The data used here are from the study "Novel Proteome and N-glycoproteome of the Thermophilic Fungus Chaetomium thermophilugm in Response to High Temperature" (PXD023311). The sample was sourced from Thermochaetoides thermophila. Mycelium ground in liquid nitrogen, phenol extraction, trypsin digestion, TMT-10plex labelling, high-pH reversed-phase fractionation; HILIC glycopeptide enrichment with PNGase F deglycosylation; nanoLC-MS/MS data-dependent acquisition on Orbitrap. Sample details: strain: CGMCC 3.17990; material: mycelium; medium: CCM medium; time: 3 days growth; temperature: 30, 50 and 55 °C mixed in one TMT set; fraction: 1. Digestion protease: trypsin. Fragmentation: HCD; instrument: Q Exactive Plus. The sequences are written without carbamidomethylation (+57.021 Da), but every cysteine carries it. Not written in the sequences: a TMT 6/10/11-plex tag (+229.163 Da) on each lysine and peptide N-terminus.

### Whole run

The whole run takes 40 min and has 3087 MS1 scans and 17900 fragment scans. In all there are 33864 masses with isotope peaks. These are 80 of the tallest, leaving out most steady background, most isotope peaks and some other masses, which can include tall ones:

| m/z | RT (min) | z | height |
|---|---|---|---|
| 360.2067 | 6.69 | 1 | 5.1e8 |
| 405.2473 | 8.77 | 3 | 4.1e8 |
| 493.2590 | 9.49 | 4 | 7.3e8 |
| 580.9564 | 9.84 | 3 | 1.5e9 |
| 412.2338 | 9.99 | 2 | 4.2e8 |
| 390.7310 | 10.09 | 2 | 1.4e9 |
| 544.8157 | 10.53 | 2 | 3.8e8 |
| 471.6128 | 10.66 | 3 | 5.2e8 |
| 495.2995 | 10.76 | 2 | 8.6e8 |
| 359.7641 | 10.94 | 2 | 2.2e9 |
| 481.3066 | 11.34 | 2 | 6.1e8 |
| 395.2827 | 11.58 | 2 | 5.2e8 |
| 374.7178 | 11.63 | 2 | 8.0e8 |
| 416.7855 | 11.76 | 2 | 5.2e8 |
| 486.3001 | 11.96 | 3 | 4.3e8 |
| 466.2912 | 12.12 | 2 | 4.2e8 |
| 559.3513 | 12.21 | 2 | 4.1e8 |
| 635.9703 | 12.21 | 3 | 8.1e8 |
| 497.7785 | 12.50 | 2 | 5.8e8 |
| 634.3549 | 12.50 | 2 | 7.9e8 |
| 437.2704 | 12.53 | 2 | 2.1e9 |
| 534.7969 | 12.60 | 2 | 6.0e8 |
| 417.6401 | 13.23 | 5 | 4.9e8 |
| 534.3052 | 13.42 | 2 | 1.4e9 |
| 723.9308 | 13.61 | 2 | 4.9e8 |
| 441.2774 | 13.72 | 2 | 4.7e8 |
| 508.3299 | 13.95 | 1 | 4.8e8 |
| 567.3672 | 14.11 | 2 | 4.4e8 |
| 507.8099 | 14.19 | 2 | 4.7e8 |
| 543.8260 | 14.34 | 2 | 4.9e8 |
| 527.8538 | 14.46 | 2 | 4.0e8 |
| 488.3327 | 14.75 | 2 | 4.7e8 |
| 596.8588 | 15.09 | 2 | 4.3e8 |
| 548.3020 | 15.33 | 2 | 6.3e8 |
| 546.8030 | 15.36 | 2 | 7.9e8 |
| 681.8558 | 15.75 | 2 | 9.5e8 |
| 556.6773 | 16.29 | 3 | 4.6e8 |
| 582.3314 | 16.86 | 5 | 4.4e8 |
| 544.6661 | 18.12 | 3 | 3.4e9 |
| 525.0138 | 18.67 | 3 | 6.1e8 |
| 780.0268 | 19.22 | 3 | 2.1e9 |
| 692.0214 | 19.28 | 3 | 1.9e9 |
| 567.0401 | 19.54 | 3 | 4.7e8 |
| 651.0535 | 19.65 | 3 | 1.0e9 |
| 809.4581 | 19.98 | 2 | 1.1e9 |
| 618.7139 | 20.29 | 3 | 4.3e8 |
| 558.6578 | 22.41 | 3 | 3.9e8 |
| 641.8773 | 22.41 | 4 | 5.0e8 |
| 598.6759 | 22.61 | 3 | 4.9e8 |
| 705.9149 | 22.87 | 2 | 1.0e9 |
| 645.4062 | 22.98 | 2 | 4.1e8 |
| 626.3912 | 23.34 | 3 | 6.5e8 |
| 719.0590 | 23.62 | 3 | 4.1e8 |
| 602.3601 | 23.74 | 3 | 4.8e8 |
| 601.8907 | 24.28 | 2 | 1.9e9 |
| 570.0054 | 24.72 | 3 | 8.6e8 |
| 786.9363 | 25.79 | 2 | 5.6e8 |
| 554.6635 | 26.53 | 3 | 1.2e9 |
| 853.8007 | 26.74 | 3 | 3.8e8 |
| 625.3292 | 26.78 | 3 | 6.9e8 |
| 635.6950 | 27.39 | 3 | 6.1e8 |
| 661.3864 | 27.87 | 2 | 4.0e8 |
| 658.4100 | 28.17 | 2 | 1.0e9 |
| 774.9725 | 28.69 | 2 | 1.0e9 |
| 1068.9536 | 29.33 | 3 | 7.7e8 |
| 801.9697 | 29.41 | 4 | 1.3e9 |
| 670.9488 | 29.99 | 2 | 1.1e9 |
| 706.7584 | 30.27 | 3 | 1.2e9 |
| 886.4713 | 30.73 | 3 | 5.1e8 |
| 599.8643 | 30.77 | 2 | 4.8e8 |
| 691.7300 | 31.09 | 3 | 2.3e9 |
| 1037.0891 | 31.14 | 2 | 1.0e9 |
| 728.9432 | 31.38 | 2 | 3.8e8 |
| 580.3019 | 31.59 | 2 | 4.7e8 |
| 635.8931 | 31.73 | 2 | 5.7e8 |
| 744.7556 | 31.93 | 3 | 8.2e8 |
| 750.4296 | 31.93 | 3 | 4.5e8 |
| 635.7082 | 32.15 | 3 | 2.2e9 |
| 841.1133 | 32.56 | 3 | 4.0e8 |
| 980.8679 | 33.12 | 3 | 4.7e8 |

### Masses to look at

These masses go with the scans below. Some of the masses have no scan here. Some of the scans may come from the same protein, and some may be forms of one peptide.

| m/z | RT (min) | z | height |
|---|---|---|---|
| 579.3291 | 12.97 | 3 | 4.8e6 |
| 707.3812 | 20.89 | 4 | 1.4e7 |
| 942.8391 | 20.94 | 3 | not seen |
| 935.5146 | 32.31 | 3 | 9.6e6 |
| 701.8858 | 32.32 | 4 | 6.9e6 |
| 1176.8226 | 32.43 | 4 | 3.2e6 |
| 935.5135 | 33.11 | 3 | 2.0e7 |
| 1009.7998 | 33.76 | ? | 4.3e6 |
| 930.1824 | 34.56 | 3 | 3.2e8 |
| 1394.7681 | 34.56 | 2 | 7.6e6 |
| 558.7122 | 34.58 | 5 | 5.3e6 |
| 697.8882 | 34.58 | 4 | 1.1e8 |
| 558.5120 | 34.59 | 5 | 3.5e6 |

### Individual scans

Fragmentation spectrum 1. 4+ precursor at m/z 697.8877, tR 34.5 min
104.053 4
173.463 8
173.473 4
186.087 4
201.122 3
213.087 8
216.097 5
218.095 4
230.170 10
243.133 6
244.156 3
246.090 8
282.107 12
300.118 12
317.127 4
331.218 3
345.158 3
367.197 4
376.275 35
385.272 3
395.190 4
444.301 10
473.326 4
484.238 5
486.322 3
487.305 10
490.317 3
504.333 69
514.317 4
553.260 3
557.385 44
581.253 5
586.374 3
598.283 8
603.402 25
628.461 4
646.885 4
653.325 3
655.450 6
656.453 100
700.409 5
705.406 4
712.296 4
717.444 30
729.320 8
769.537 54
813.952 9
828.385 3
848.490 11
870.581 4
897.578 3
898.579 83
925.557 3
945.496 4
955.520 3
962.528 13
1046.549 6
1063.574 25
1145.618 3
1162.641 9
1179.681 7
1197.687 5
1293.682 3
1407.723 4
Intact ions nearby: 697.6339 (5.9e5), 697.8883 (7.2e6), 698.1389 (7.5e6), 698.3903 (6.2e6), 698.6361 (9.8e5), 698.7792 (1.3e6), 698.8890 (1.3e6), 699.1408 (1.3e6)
Interpretation: TILVIEPDSLANMVTNMNVQK, 99%
From: Glucanase (CTHT_0050750, G0SD43, Chaetomium thermophilum)
Marked peaks:
104.053 4 imm. M
173.463 8 ?
173.473 4 ?
186.087 4 AN internal
201.122 3 SL internal
213.087 8 PD internal
216.097 5 TN internal
218.095 4 NM-28 internal
230.170 10 whole tag
243.133 6 IE internal
244.156 3 y2-17^2+
246.090 8 NM internal
282.107 12 PDS-18 internal
300.118 12 PDS internal
317.127 4 ANM internal
331.218 3 b1
345.158 3 NMV internal
367.197 4 ?
376.275 35 y1
385.272 3 ?
395.190 4 ?
444.301 10 b2
473.326 4 ?
484.238 5 PDSLA internal
486.322 3 y2-18
487.305 10 y2-17
490.317 3 ?
504.333 69 y2
514.317 4 ?
553.260 3 ?
557.385 44 b3
581.253 5 ?
586.374 3 y3-17
598.283 8 PDSLAN internal
603.402 25 y3
628.461 4 a4
646.885 4 ?
653.325 3 ?
655.450 6 ?
656.453 100 b4
700.409 5 ?
705.406 4 ?
712.296 4 ?
717.444 30 y4
729.320 8 ?
769.537 54 b5
813.952 9 ?
828.385 3 ?
848.490 11 y5
870.581 4 a6
897.578 3 ?
898.579 83 b6
925.557 3 ?
945.496 4 y6-17
955.520 3 ?
962.528 13 y6
1046.549 6 y7-17
1063.574 25 y7
1145.618 3 y8-17
1162.641 9 y8
1179.681 7 b9-18
1197.687 5 b9
1293.682 3 y9
1407.723 4 y10

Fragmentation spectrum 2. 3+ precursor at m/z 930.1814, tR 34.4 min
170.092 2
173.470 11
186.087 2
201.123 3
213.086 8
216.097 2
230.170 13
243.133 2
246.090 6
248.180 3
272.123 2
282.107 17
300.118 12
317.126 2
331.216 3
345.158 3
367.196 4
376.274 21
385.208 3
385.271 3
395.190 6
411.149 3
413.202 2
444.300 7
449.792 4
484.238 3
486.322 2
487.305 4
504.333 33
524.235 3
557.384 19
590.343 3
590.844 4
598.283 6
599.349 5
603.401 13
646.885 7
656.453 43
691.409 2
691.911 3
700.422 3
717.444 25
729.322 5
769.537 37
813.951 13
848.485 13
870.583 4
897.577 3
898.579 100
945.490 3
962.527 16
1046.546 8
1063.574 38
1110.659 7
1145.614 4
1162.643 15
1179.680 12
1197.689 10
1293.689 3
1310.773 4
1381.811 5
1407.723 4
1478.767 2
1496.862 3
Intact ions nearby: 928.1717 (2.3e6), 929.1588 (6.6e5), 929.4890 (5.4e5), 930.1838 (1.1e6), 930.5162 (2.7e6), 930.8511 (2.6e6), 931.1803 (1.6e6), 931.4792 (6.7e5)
Same neutral mass as scan 1, in a different charge state and at about the same time. The peaks in common include that scan's y3, y4, y5, y6, y7, y8, y9 and y10.
Interpretation: TILVIEPDSLANMVTNMNVQK, 99%
From: Glucanase (CTHT_0050750, G0SD43, Chaetomium thermophilum)
Marked peaks:
170.092 2 ?
173.470 11 ?
186.087 2 AN internal
201.123 3 SL internal
213.086 8 PD internal
216.097 2 TN internal
230.170 13 whole tag
243.133 2 IE internal
246.090 6 NM internal
248.180 3 ?
272.123 2 ?
282.107 17 PDS-18 internal
300.118 12 PDS internal
317.126 2 ANM internal
331.216 3 b1
345.158 3 NMV internal
367.196 4 ?
376.274 21 y1
385.208 3 ?
385.271 3 ?
395.190 6 ?
411.149 3 ?
413.202 2 PDSL internal
444.300 7 b2
449.792 4 ?
484.238 3 PDSLA internal
486.322 2 y2-18
487.305 4 y2-17
504.333 33 y2
524.235 3 ?
557.384 19 b3
590.343 3 ?
590.844 4 ?
598.283 6 PDSLAN internal
599.349 5 ?
603.401 13 y3
646.885 7 ?
656.453 43 b4
691.409 2 ?
691.911 3 ?
700.422 3 y4-17
717.444 25 y4
729.322 5 ?
769.537 37 b5
813.951 13 ?
848.485 13 y5
870.583 4 a6
897.577 3 ?
898.579 100 b6
945.490 3 ?
962.527 16 y6
1046.546 8 y7-17
1063.574 38 y7
1110.659 7 b8
1145.614 4 y8-17
1162.643 15 y8
1179.680 12 b9-18
1197.689 10 b9
1293.689 3 y9
1310.773 4 b10
1381.811 5 b11
1407.723 4 y10
1478.767 2 y11
1496.862 3 ?

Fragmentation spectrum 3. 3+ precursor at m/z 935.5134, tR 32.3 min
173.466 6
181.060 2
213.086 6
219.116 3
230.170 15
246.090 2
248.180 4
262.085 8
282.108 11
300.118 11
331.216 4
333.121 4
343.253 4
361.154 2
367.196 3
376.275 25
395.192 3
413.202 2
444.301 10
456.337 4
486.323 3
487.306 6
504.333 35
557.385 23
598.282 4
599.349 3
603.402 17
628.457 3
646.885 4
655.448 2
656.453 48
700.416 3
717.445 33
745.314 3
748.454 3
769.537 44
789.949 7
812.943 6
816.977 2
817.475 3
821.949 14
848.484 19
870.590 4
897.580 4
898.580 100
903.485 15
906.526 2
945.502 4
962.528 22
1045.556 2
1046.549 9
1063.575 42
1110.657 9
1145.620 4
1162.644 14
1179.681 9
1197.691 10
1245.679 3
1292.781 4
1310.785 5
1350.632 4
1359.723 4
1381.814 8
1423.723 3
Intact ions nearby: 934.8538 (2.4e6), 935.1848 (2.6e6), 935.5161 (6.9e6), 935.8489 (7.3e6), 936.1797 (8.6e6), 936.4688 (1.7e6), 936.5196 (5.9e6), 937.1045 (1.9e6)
Compared with scan 2, the neutral mass is about 16.00 Da heavier. The peaks in common include that scan's y1, y2, y3, y4, y5, y6, y7 and y8. Moved by the same mass: scan 2's y10 to 1423.723.
Interpretation: TILVIEPDSLANM[Oxidation]VTNMNVQK, 99%
From: Glucanase (CTHT_0050750, G0SD43, Chaetomium thermophilum)
Marked peaks:
173.466 6 ?
181.060 2 ?
213.086 6 PD internal
219.116 3 ?
230.170 15 whole tag
246.090 2 NM internal
248.180 4 ?
262.085 8 NM[Oxidation] internal
282.108 11 PDS-18 internal
300.118 11 PDS internal
331.216 4 b1
333.121 4 ANM[Oxidation] internal
343.253 4 ?
361.154 2 NM[Oxidation]V internal
367.196 3 ?
376.275 25 y1
395.192 3 ?
413.202 2 PDSL internal
444.301 10 b2
456.337 4 ?
486.323 3 y2-18
487.306 6 y2-17
504.333 35 y2
557.385 23 b3
598.282 4 PDSLAN internal
599.349 3 ?
603.402 17 y3
628.457 3 a4
646.885 4 ?
655.448 2 ?
656.453 48 b4
700.416 3 y4-17
717.445 33 y4
745.314 3 ?
748.454 3 ?
769.537 44 b5
789.949 7 ?
812.943 6 ?
816.977 2 ?
817.475 3 ?
821.949 14 ?
848.484 19 y5
870.590 4 a6
897.580 4 ?
898.580 100 b6
903.485 15 ?
906.526 2 ?
945.502 4 y6-17
962.528 22 y6
1045.556 2 y7-18
1046.549 9 y7-17
1063.575 42 y7
1110.657 9 b8
1145.620 4 y8-17
1162.644 14 y8
1179.681 9 b9-18
1197.691 10 b9
1245.679 3 y9-64
1292.781 4 ?
1310.785 5 b10
1350.632 4 ?
1359.723 4 y10-64
1381.814 8 b11
1423.723 3 y10

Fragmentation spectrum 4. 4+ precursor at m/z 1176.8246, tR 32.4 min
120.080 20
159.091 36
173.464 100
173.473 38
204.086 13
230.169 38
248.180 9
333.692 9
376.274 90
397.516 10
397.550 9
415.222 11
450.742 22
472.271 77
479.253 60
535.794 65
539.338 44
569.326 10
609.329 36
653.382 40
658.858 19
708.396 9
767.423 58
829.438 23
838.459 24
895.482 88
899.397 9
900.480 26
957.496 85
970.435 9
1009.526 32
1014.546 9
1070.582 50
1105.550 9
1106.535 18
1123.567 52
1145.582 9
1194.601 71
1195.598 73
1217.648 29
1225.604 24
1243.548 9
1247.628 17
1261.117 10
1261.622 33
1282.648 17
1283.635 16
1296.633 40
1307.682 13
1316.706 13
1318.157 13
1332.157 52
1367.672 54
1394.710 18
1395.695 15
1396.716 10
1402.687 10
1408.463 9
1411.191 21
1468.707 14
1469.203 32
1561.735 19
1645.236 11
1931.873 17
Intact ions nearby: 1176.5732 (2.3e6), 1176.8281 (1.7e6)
Interpretation: GANPPYAGIFVVYDLPDRDCAAAASN[Deamidated]GEWSIANNGANNYK as its M+2 isotope, 85%
From: Glucanase (CTHT_0050750, G0SD43, Chaetomium thermophilum)
Marked peaks:
120.080 20 imm. F
159.091 36 imm. W
173.464 100 ?
173.473 38 ?
204.086 13 ?
230.169 38 whole tag
248.180 9 ?
333.692 9 ?
376.274 90 y1
397.516 10 ?
397.550 9 ?
415.222 11 ?
450.742 22 ?
472.271 77 b3
479.253 60 ?
535.794 65 ?
539.338 44 y2
569.326 10 b4
609.329 36 ?
653.382 40 y3
658.858 19 ?
708.396 9 ?
767.423 58 y4
829.438 23 b6
838.459 24 y5
895.482 88 y6
899.397 9 ?
900.480 26 b7
957.496 85 b8
970.435 9 ?
1009.526 32 y7
1014.546 9 ?
1070.582 50 b9
1105.550 9 ?
1106.535 18 y8-17
1123.567 52 y8
1145.582 9 b19^2+
1194.601 71 y9
1195.598 73 y9 isotope
1217.648 29 b10
1225.604 24 b20^2+
1243.548 9 ?
1247.628 17 ?
1261.117 10 b21^2+
1261.622 33 b21^2+ isotope
1282.648 17 ?
1283.635 16 ?
1296.633 40 b22^2+
1307.682 13 y10
1316.706 13 b11
1318.157 13 ?
1332.157 52 b23^2+
1367.672 54 b24^2+
1394.710 18 y11
1395.695 15 ?
1396.716 10 ?
1402.687 10 b25-17^2+
1408.463 9 ?
1411.191 21 b25^2+
1468.707 14 b26^2+
1469.203 32 b26^2+ isotope
1561.735 19 b28^2+
1645.236 11 ?
1931.873 17 ?

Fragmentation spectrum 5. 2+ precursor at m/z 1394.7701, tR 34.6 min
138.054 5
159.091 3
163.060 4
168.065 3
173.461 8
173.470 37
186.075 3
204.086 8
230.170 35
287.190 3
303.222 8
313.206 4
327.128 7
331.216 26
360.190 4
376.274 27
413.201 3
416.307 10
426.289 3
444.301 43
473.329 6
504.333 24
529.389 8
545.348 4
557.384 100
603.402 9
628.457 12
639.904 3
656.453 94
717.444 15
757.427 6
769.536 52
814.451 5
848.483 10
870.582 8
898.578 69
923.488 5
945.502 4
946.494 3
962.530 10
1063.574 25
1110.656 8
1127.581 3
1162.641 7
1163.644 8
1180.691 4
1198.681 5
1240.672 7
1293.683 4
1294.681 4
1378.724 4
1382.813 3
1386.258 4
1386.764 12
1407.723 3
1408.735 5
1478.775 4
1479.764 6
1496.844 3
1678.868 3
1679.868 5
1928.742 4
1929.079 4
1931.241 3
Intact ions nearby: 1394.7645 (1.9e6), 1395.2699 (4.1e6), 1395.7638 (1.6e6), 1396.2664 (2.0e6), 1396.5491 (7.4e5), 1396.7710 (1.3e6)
Same neutral mass as scan 2, in a different charge state and at about the same time. Recurring here: scan 2's y3, y4, y5, y6, y7, y8, y9 and y10.
Interpretation: TILVIEPDSLANMVTNMNVQK, 99%
From: Glucanase (CTHT_0050750, G0SD43, Chaetomium thermophilum)
Marked peaks:
138.054 5 ?
159.091 3 ?
163.060 4 ?
168.065 3 ?
173.461 8 ?
173.470 37 ?
186.075 3 ?
204.086 8 ?
230.170 35 whole tag
287.190 3 ?
303.222 8 a1
313.206 4 ?
327.128 7 ?
331.216 26 b1
360.190 4 ?
376.274 27 y1
413.201 3 PDSL internal
416.307 10 a2
426.289 3 b2-18
444.301 43 b2
473.329 6 ?
504.333 24 y2
529.389 8 a3
545.348 4 ?
557.384 100 b3
603.402 9 y3
628.457 12 a4
639.904 3 ?
656.453 94 b4
717.444 15 y4
757.427 6 ?
769.536 52 b5
814.451 5 ?
848.483 10 y5
870.582 8 a6
898.578 69 b6
923.488 5 ?
945.502 4 y6-17
946.494 3 ?
962.530 10 y6
1063.574 25 y7
1110.656 8 b8
1127.581 3 ?
1162.641 7 y8
1163.644 8 y8 isotope
1180.691 4 ?
1198.681 5 ?
1240.672 7 ?
1293.683 4 y9
1294.681 4 y9 isotope
1378.724 4 ?
1382.813 3 ?
1386.258 4 precursor-17^2+
1386.764 12 precursor-17^2+ isotope
1407.723 3 y10
1408.735 5 y10 isotope
1478.775 4 ?
1479.764 6 ?
1496.844 3 ?
1678.868 3 y13
1679.868 5 y13 isotope
1928.742 4 ?
1929.079 4 ?
1931.241 3 ?

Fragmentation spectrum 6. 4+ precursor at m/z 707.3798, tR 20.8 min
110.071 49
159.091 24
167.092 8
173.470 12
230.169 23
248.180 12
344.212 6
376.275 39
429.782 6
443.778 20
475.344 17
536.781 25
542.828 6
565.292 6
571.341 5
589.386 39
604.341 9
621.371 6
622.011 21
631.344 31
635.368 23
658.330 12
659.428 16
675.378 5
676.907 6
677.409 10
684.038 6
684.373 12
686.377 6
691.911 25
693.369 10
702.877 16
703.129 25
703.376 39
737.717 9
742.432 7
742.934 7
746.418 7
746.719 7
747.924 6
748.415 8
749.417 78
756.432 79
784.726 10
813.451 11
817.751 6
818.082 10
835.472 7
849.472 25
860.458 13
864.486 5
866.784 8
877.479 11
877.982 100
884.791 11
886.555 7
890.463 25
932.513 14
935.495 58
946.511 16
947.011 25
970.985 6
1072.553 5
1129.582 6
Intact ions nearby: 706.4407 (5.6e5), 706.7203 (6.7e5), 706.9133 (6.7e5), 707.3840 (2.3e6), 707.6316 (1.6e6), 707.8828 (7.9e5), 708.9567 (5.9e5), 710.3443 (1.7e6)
Interpretation: NGKQPTGQLEWGHWCNVK, 99%
From: Glucanase (CTHT_0050750, G0SD43, Chaetomium thermophilum)
Marked peaks:
110.071 49 imm. H
159.091 24 imm. W
167.092 8 ?
173.470 12 ?
230.169 23 whole tag
248.180 12 ?
344.212 6 b1
376.275 39 y1
429.782 6 ?
443.778 20 b4^2+
475.344 17 y2
536.781 25 y6^2+
542.828 6 b6^2+
565.292 6 y7^2+
571.341 5 b7^2+
589.386 39 y3
604.341 9 ?
621.371 6 ?
622.011 21 ?
631.344 31 b13^3+
635.368 23 b8^2+
658.330 12 y8^2+
659.428 16 ?
675.378 5 ?
676.907 6 ?
677.409 10 ?
684.038 6 ?
684.373 12 ?
686.377 6 ?
691.911 25 b9^2+
693.369 10 b14^3+
702.877 16 precursor-18^4+
703.129 25 precursor-17^4+
703.376 39 precursor-17^4+ isotope
737.717 9 ?
742.432 7 ?
742.934 7 ?
746.418 7 ?
746.719 7 b15^3+
747.924 6 b10-17^2+
748.415 8 ?
749.417 78 y4
756.432 79 b10^2+
784.726 10 b16^3+
813.451 11 ?
817.751 6 b17^3+
818.082 10 b17^3+ isotope
835.472 7 ?
849.472 25 b11^2+
860.458 13 ?
864.486 5 ?
866.784 8 ?
877.479 11 ?
877.982 100 b12^2+
884.791 11 ?
886.555 7 b4
890.463 25 ?
932.513 14 ?
935.495 58 y5
946.511 16 b13^2+
947.011 25 b13^2+ isotope
970.985 6 y14^2+
1072.553 5 y6
1129.582 6 y7

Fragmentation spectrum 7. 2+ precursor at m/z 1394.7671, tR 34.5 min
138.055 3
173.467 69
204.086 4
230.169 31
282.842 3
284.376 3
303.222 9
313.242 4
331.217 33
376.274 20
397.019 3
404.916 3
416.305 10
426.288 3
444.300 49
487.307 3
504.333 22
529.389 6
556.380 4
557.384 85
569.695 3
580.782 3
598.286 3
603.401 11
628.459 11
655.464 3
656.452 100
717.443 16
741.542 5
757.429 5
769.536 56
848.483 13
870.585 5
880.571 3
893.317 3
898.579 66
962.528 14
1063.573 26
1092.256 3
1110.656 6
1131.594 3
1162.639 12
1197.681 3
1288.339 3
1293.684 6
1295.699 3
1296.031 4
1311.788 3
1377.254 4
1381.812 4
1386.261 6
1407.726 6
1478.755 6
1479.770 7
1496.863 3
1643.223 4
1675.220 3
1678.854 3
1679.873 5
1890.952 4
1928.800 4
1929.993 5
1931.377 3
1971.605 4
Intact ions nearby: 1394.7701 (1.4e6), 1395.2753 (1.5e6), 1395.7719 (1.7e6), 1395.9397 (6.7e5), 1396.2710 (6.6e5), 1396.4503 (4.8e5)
Same neutral mass as scan 1, in a different charge state and at about the same time. Recurring here: that scan's y3, y4, y5, y6, y7, y8, y9 and y10.
Interpretation: TILVIEPDSLANMVTNMNVQK, 99%
From: Glucanase (CTHT_0050750, G0SD43, Chaetomium thermophilum)
Marked peaks:
138.055 3 ?
173.467 69 ?
204.086 4 ?
230.169 31 whole tag
282.842 3 ?
284.376 3 ?
303.222 9 a1
313.242 4 ?
331.217 33 b1
376.274 20 y1
397.019 3 ?
404.916 3 ?
416.305 10 a2
426.288 3 b2-18
444.300 49 b2
487.307 3 y2-17
504.333 22 y2
529.389 6 a3
556.380 4 ?
557.384 85 b3
569.695 3 ?
580.782 3 ?
598.286 3 ?
603.401 11 y3
628.459 11 a4
655.464 3 ?
656.452 100 b4
717.443 16 y4
741.542 5 a5
757.429 5 ?
769.536 56 b5
848.483 13 y5
870.585 5 a6
880.571 3 b6-18
893.317 3 ?
898.579 66 b6
962.528 14 y6
1063.573 26 y7
1092.256 3 ?
1110.656 6 b8
1131.594 3 ?
1162.639 12 y8
1197.681 3 b9
1288.339 3 ?
1293.684 6 y9
1295.699 3 ?
1296.031 4 ?
1311.788 3 ?
1377.254 4 ?
1381.812 4 b11
1386.261 6 precursor-17^2+
1407.726 6 y10
1478.755 6 y11
1479.770 7 y11 isotope
1496.863 3 ?
1643.223 4 ?
1675.220 3 ?
1678.854 3 ?
1679.873 5 ?
1890.952 4 y15
1928.800 4 ?
1929.993 5 ?
1931.377 3 ?
1971.605 4 ?

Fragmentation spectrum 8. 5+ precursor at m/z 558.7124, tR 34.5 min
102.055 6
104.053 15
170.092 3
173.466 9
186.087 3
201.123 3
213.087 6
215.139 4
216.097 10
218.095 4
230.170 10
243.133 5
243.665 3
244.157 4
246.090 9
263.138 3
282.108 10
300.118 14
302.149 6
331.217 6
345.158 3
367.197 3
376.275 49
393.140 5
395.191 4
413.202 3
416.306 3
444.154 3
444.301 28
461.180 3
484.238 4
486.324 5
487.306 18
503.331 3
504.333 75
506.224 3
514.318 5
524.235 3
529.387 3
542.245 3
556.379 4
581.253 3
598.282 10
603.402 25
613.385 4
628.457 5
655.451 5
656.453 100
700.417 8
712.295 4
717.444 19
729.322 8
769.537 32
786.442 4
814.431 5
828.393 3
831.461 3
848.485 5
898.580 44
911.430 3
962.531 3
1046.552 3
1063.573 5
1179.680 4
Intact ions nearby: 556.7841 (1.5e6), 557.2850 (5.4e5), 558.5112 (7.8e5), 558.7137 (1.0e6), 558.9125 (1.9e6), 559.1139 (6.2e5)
Interpretation: TILVIEPDSLANMVTNMNVQK as its M+1 isotope, 95%
From: Glucanase (CTHT_0050750, G0SD43, Chaetomium thermophilum)
Marked peaks:
102.055 6 imm. E
104.053 15 imm. M
170.092 3 ?
173.466 9 ?
186.087 3 AN internal
201.123 3 SL internal
213.087 6 PD internal
215.139 4 IE-28 internal
216.097 10 TN internal
218.095 4 NM-28 internal
230.170 10 whole tag
243.133 5 IE internal
243.665 3 ?
244.157 4 y2-17^2+
246.090 9 NM internal
263.138 3 ?
282.108 10 PDS-18 internal
300.118 14 PDS internal
302.149 6 ?
331.217 6 b1
345.158 3 NMV internal
367.197 3 ?
376.275 49 y1
393.140 5 ?
395.191 4 ?
413.202 3 PDSL internal
416.306 3 a2
444.154 3 ?
444.301 28 b2
461.180 3 TNMN internal
484.238 4 PDSLA internal
486.324 5 y2-18
487.306 18 y2-17
503.331 3 ?
504.333 75 y2
506.224 3 ?
514.318 5 ?
524.235 3 ?
529.387 3 a3
542.245 3 ?
556.379 4 ?
581.253 3 ?
598.282 10 PDSLAN internal
603.402 25 y3
613.385 4 ?
628.457 5 a4
655.451 5 ?
656.453 100 b4
700.417 8 y4-17
712.295 4 ?
717.444 19 y4
729.322 8 ?
769.537 32 b5
786.442 4 ?
814.431 5 ?
828.393 3 ?
831.461 3 y5-17
848.485 5 y5
898.580 44 b6
911.430 3 ?
962.531 3 y6
1046.552 3 y7-17
1063.573 5 y7
1179.680 4 b9-18

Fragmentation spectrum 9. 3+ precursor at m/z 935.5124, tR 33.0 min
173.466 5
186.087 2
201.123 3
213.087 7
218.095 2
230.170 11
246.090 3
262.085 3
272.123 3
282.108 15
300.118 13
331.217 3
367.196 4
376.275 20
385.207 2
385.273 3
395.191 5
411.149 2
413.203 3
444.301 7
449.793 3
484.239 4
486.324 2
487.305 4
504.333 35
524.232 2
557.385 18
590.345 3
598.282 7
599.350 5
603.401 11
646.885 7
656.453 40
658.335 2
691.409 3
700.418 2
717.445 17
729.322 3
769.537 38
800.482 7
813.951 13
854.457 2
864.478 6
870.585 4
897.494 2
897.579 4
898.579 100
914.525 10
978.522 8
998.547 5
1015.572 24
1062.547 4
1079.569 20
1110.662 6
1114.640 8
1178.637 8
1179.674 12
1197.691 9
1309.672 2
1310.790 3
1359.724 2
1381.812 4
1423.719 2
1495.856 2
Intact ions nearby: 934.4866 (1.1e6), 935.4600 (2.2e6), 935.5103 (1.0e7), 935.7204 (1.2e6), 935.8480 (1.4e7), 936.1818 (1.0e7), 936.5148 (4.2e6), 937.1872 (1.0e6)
The same precursor as scan 3. A modification may sit on another residue here, which would move the fragments between the two sites. Shared peaks include that scan's b8, b9, b11, y1, y2, y3, y4 and y10.
Interpretation: TILVIEPDSLANMVTNM[Oxidation]NVQK, 99%
From: Glucanase (CTHT_0050750, G0SD43, Chaetomium thermophilum)
Marked peaks:
173.466 5 ?
186.087 2 AN internal
201.123 3 SL internal
213.087 7 PD internal
218.095 2 NM-28 internal
230.170 11 whole tag
246.090 3 NM internal
262.085 3 NM[Oxidation] internal
272.123 3 ?
282.108 15 PDS-18 internal
300.118 13 PDS internal
331.217 3 b1
367.196 4 ?
376.275 20 y1
385.207 2 ?
385.273 3 ?
395.191 5 ?
411.149 2 ?
413.203 3 PDSL internal
444.301 7 b2
449.793 3 ?
484.239 4 PDSLA internal
486.324 2 y2-18
487.305 4 y2-17
504.333 35 y2
524.232 2 ?
557.385 18 b3
590.345 3 ?
598.282 7 PDSLAN internal
599.350 5 ?
603.401 11 y3
646.885 7 ?
656.453 40 b4
658.335 2 ?
691.409 3 ?
700.418 2 y4-17
717.445 17 y4
729.322 3 ?
769.537 38 b5
800.482 7 y5-64
813.951 13 ?
854.457 2 ?
864.478 6 y5
870.585 4 a6
897.494 2 ?
897.579 4 ?
898.579 100 b6
914.525 10 y6-64
978.522 8 y6
998.547 5 ?
1015.572 24 y7-64
1062.547 4 y7-17
1079.569 20 y7
1110.662 6 b8
1114.640 8 y8-64
1178.637 8 y8
1179.674 12 b9-18
1197.691 9 b9
1309.672 2 y9
1310.790 3 ?
1359.724 2 y10-64
1381.812 4 b11
1423.719 2 y10
1495.856 2 b12

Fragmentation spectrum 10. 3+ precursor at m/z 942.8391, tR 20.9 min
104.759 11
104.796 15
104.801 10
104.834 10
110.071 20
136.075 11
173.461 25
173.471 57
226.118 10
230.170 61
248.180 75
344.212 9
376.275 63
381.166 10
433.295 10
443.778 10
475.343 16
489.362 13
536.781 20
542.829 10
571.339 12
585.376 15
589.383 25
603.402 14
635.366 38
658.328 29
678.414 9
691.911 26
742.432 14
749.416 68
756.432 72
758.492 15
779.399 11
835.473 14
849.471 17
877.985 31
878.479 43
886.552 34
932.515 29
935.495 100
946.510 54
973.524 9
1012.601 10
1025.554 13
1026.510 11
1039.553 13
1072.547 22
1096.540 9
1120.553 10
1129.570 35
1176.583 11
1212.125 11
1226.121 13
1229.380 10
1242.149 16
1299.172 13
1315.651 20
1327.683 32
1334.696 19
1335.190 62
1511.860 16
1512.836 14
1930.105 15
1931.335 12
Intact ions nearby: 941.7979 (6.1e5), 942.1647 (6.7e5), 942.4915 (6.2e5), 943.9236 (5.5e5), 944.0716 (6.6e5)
Same neutral mass as scan 6, in a different charge state and at about the same time. Shared peaks include scan 6's y2, y3, y4, y5, y6, y6^2+, y7 and y8^2+.
Interpretation: NGKQPTGQLEWGHWCNVK, 99%
From: Glucanase (CTHT_0050750, G0SD43, Chaetomium thermophilum)
Marked peaks:
104.759 11 ?
104.796 15 ?
104.801 10 ?
104.834 10 ?
110.071 20 imm. H
136.075 11 ?
173.461 25 ?
173.471 57 ?
226.118 10 QP internal
230.170 61 whole tag
248.180 75 ?
344.212 9 b1
376.275 63 y1
381.166 10 WGH internal
433.295 10 ?
443.778 10 b4^2+
475.343 16 y2
489.362 13 ?
536.781 20 y6^2+
542.829 10 b6^2+
571.339 12 b7^2+
585.376 15 ?
589.383 25 y3
603.402 14 ?
635.366 38 b8^2+
658.328 29 y8^2+
678.414 9 ?
691.911 26 b9^2+
742.432 14 ?
749.416 68 y4
756.432 72 b10^2+
758.492 15 b3
779.399 11 y10^2+
835.473 14 ?
849.471 17 b11^2+
877.985 31 b12^2+
878.479 43 b12^2+ isotope
886.552 34 b4
932.515 29 ?
935.495 100 y5
946.510 54 b13^2+
973.524 9 ?
1012.601 10 ?
1025.554 13 ?
1026.510 11 y15-17^2+
1039.553 13 b14^2+
1072.547 22 y6
1096.540 9 ?
1120.553 10 ?
1129.570 35 y7
1176.583 11 b16^2+
1212.125 11 ?
1226.121 13 b17^2+
1229.380 10 ?
1242.149 16 y17^2+
1299.172 13 ?
1315.651 20 y8
1327.683 32 ?
1334.696 19 ?
1335.190 62 ?
1511.860 16 b10
1512.836 14 ?
1930.105 15 ?
1931.335 12 ?

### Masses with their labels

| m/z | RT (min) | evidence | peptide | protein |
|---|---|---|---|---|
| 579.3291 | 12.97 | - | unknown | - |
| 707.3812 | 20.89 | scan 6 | NGKQPTGQLEWGHWCNVK | Glucanase (G0SD43) |
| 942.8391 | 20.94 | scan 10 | NGKQPTGQLEWGHWCNVK | Glucanase (G0SD43) |
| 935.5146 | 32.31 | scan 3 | TILVIEPDSLANM[Oxidation]VTNMNVQK | Glucanase (G0SD43) |
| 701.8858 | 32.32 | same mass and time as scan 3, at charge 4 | TILVIEPDSLANM[Oxidation]VTNMNVQK | Glucanase (G0SD43) |
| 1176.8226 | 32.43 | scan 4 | GANPPYAGIFVVYDLPDRDCAAAASN[Deamidated]GEWSIANNGANNYK as its M+2 isotope | Glucanase (G0SD43) |
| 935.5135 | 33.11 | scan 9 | TILVIEPDSLANMVTNM[Oxidation]NVQK | Glucanase (G0SD43) |
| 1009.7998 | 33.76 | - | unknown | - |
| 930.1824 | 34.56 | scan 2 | TILVIEPDSLANMVTNMNVQK | Glucanase (G0SD43) |
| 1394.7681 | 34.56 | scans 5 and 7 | TILVIEPDSLANMVTNMNVQK | Glucanase (G0SD43) |
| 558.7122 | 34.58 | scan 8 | TILVIEPDSLANMVTNMNVQK as its M+1 isotope | Glucanase (G0SD43) |
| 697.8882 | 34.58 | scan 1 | TILVIEPDSLANMVTNMNVQK | Glucanase (G0SD43) |
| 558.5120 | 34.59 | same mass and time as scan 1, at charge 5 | TILVIEPDSLANMVTNMNVQK | Glucanase (G0SD43) |

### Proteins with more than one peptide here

- Scans 1, 2, 3, 4, 5, 6, 7, 8, 9 and 10: 3 peptides of Glucanase (CTHT_0050750, G0SD43, Chaetomium thermophilum). These scans cover residues 188-227, 245-265 and 384-401 of its 476 residues.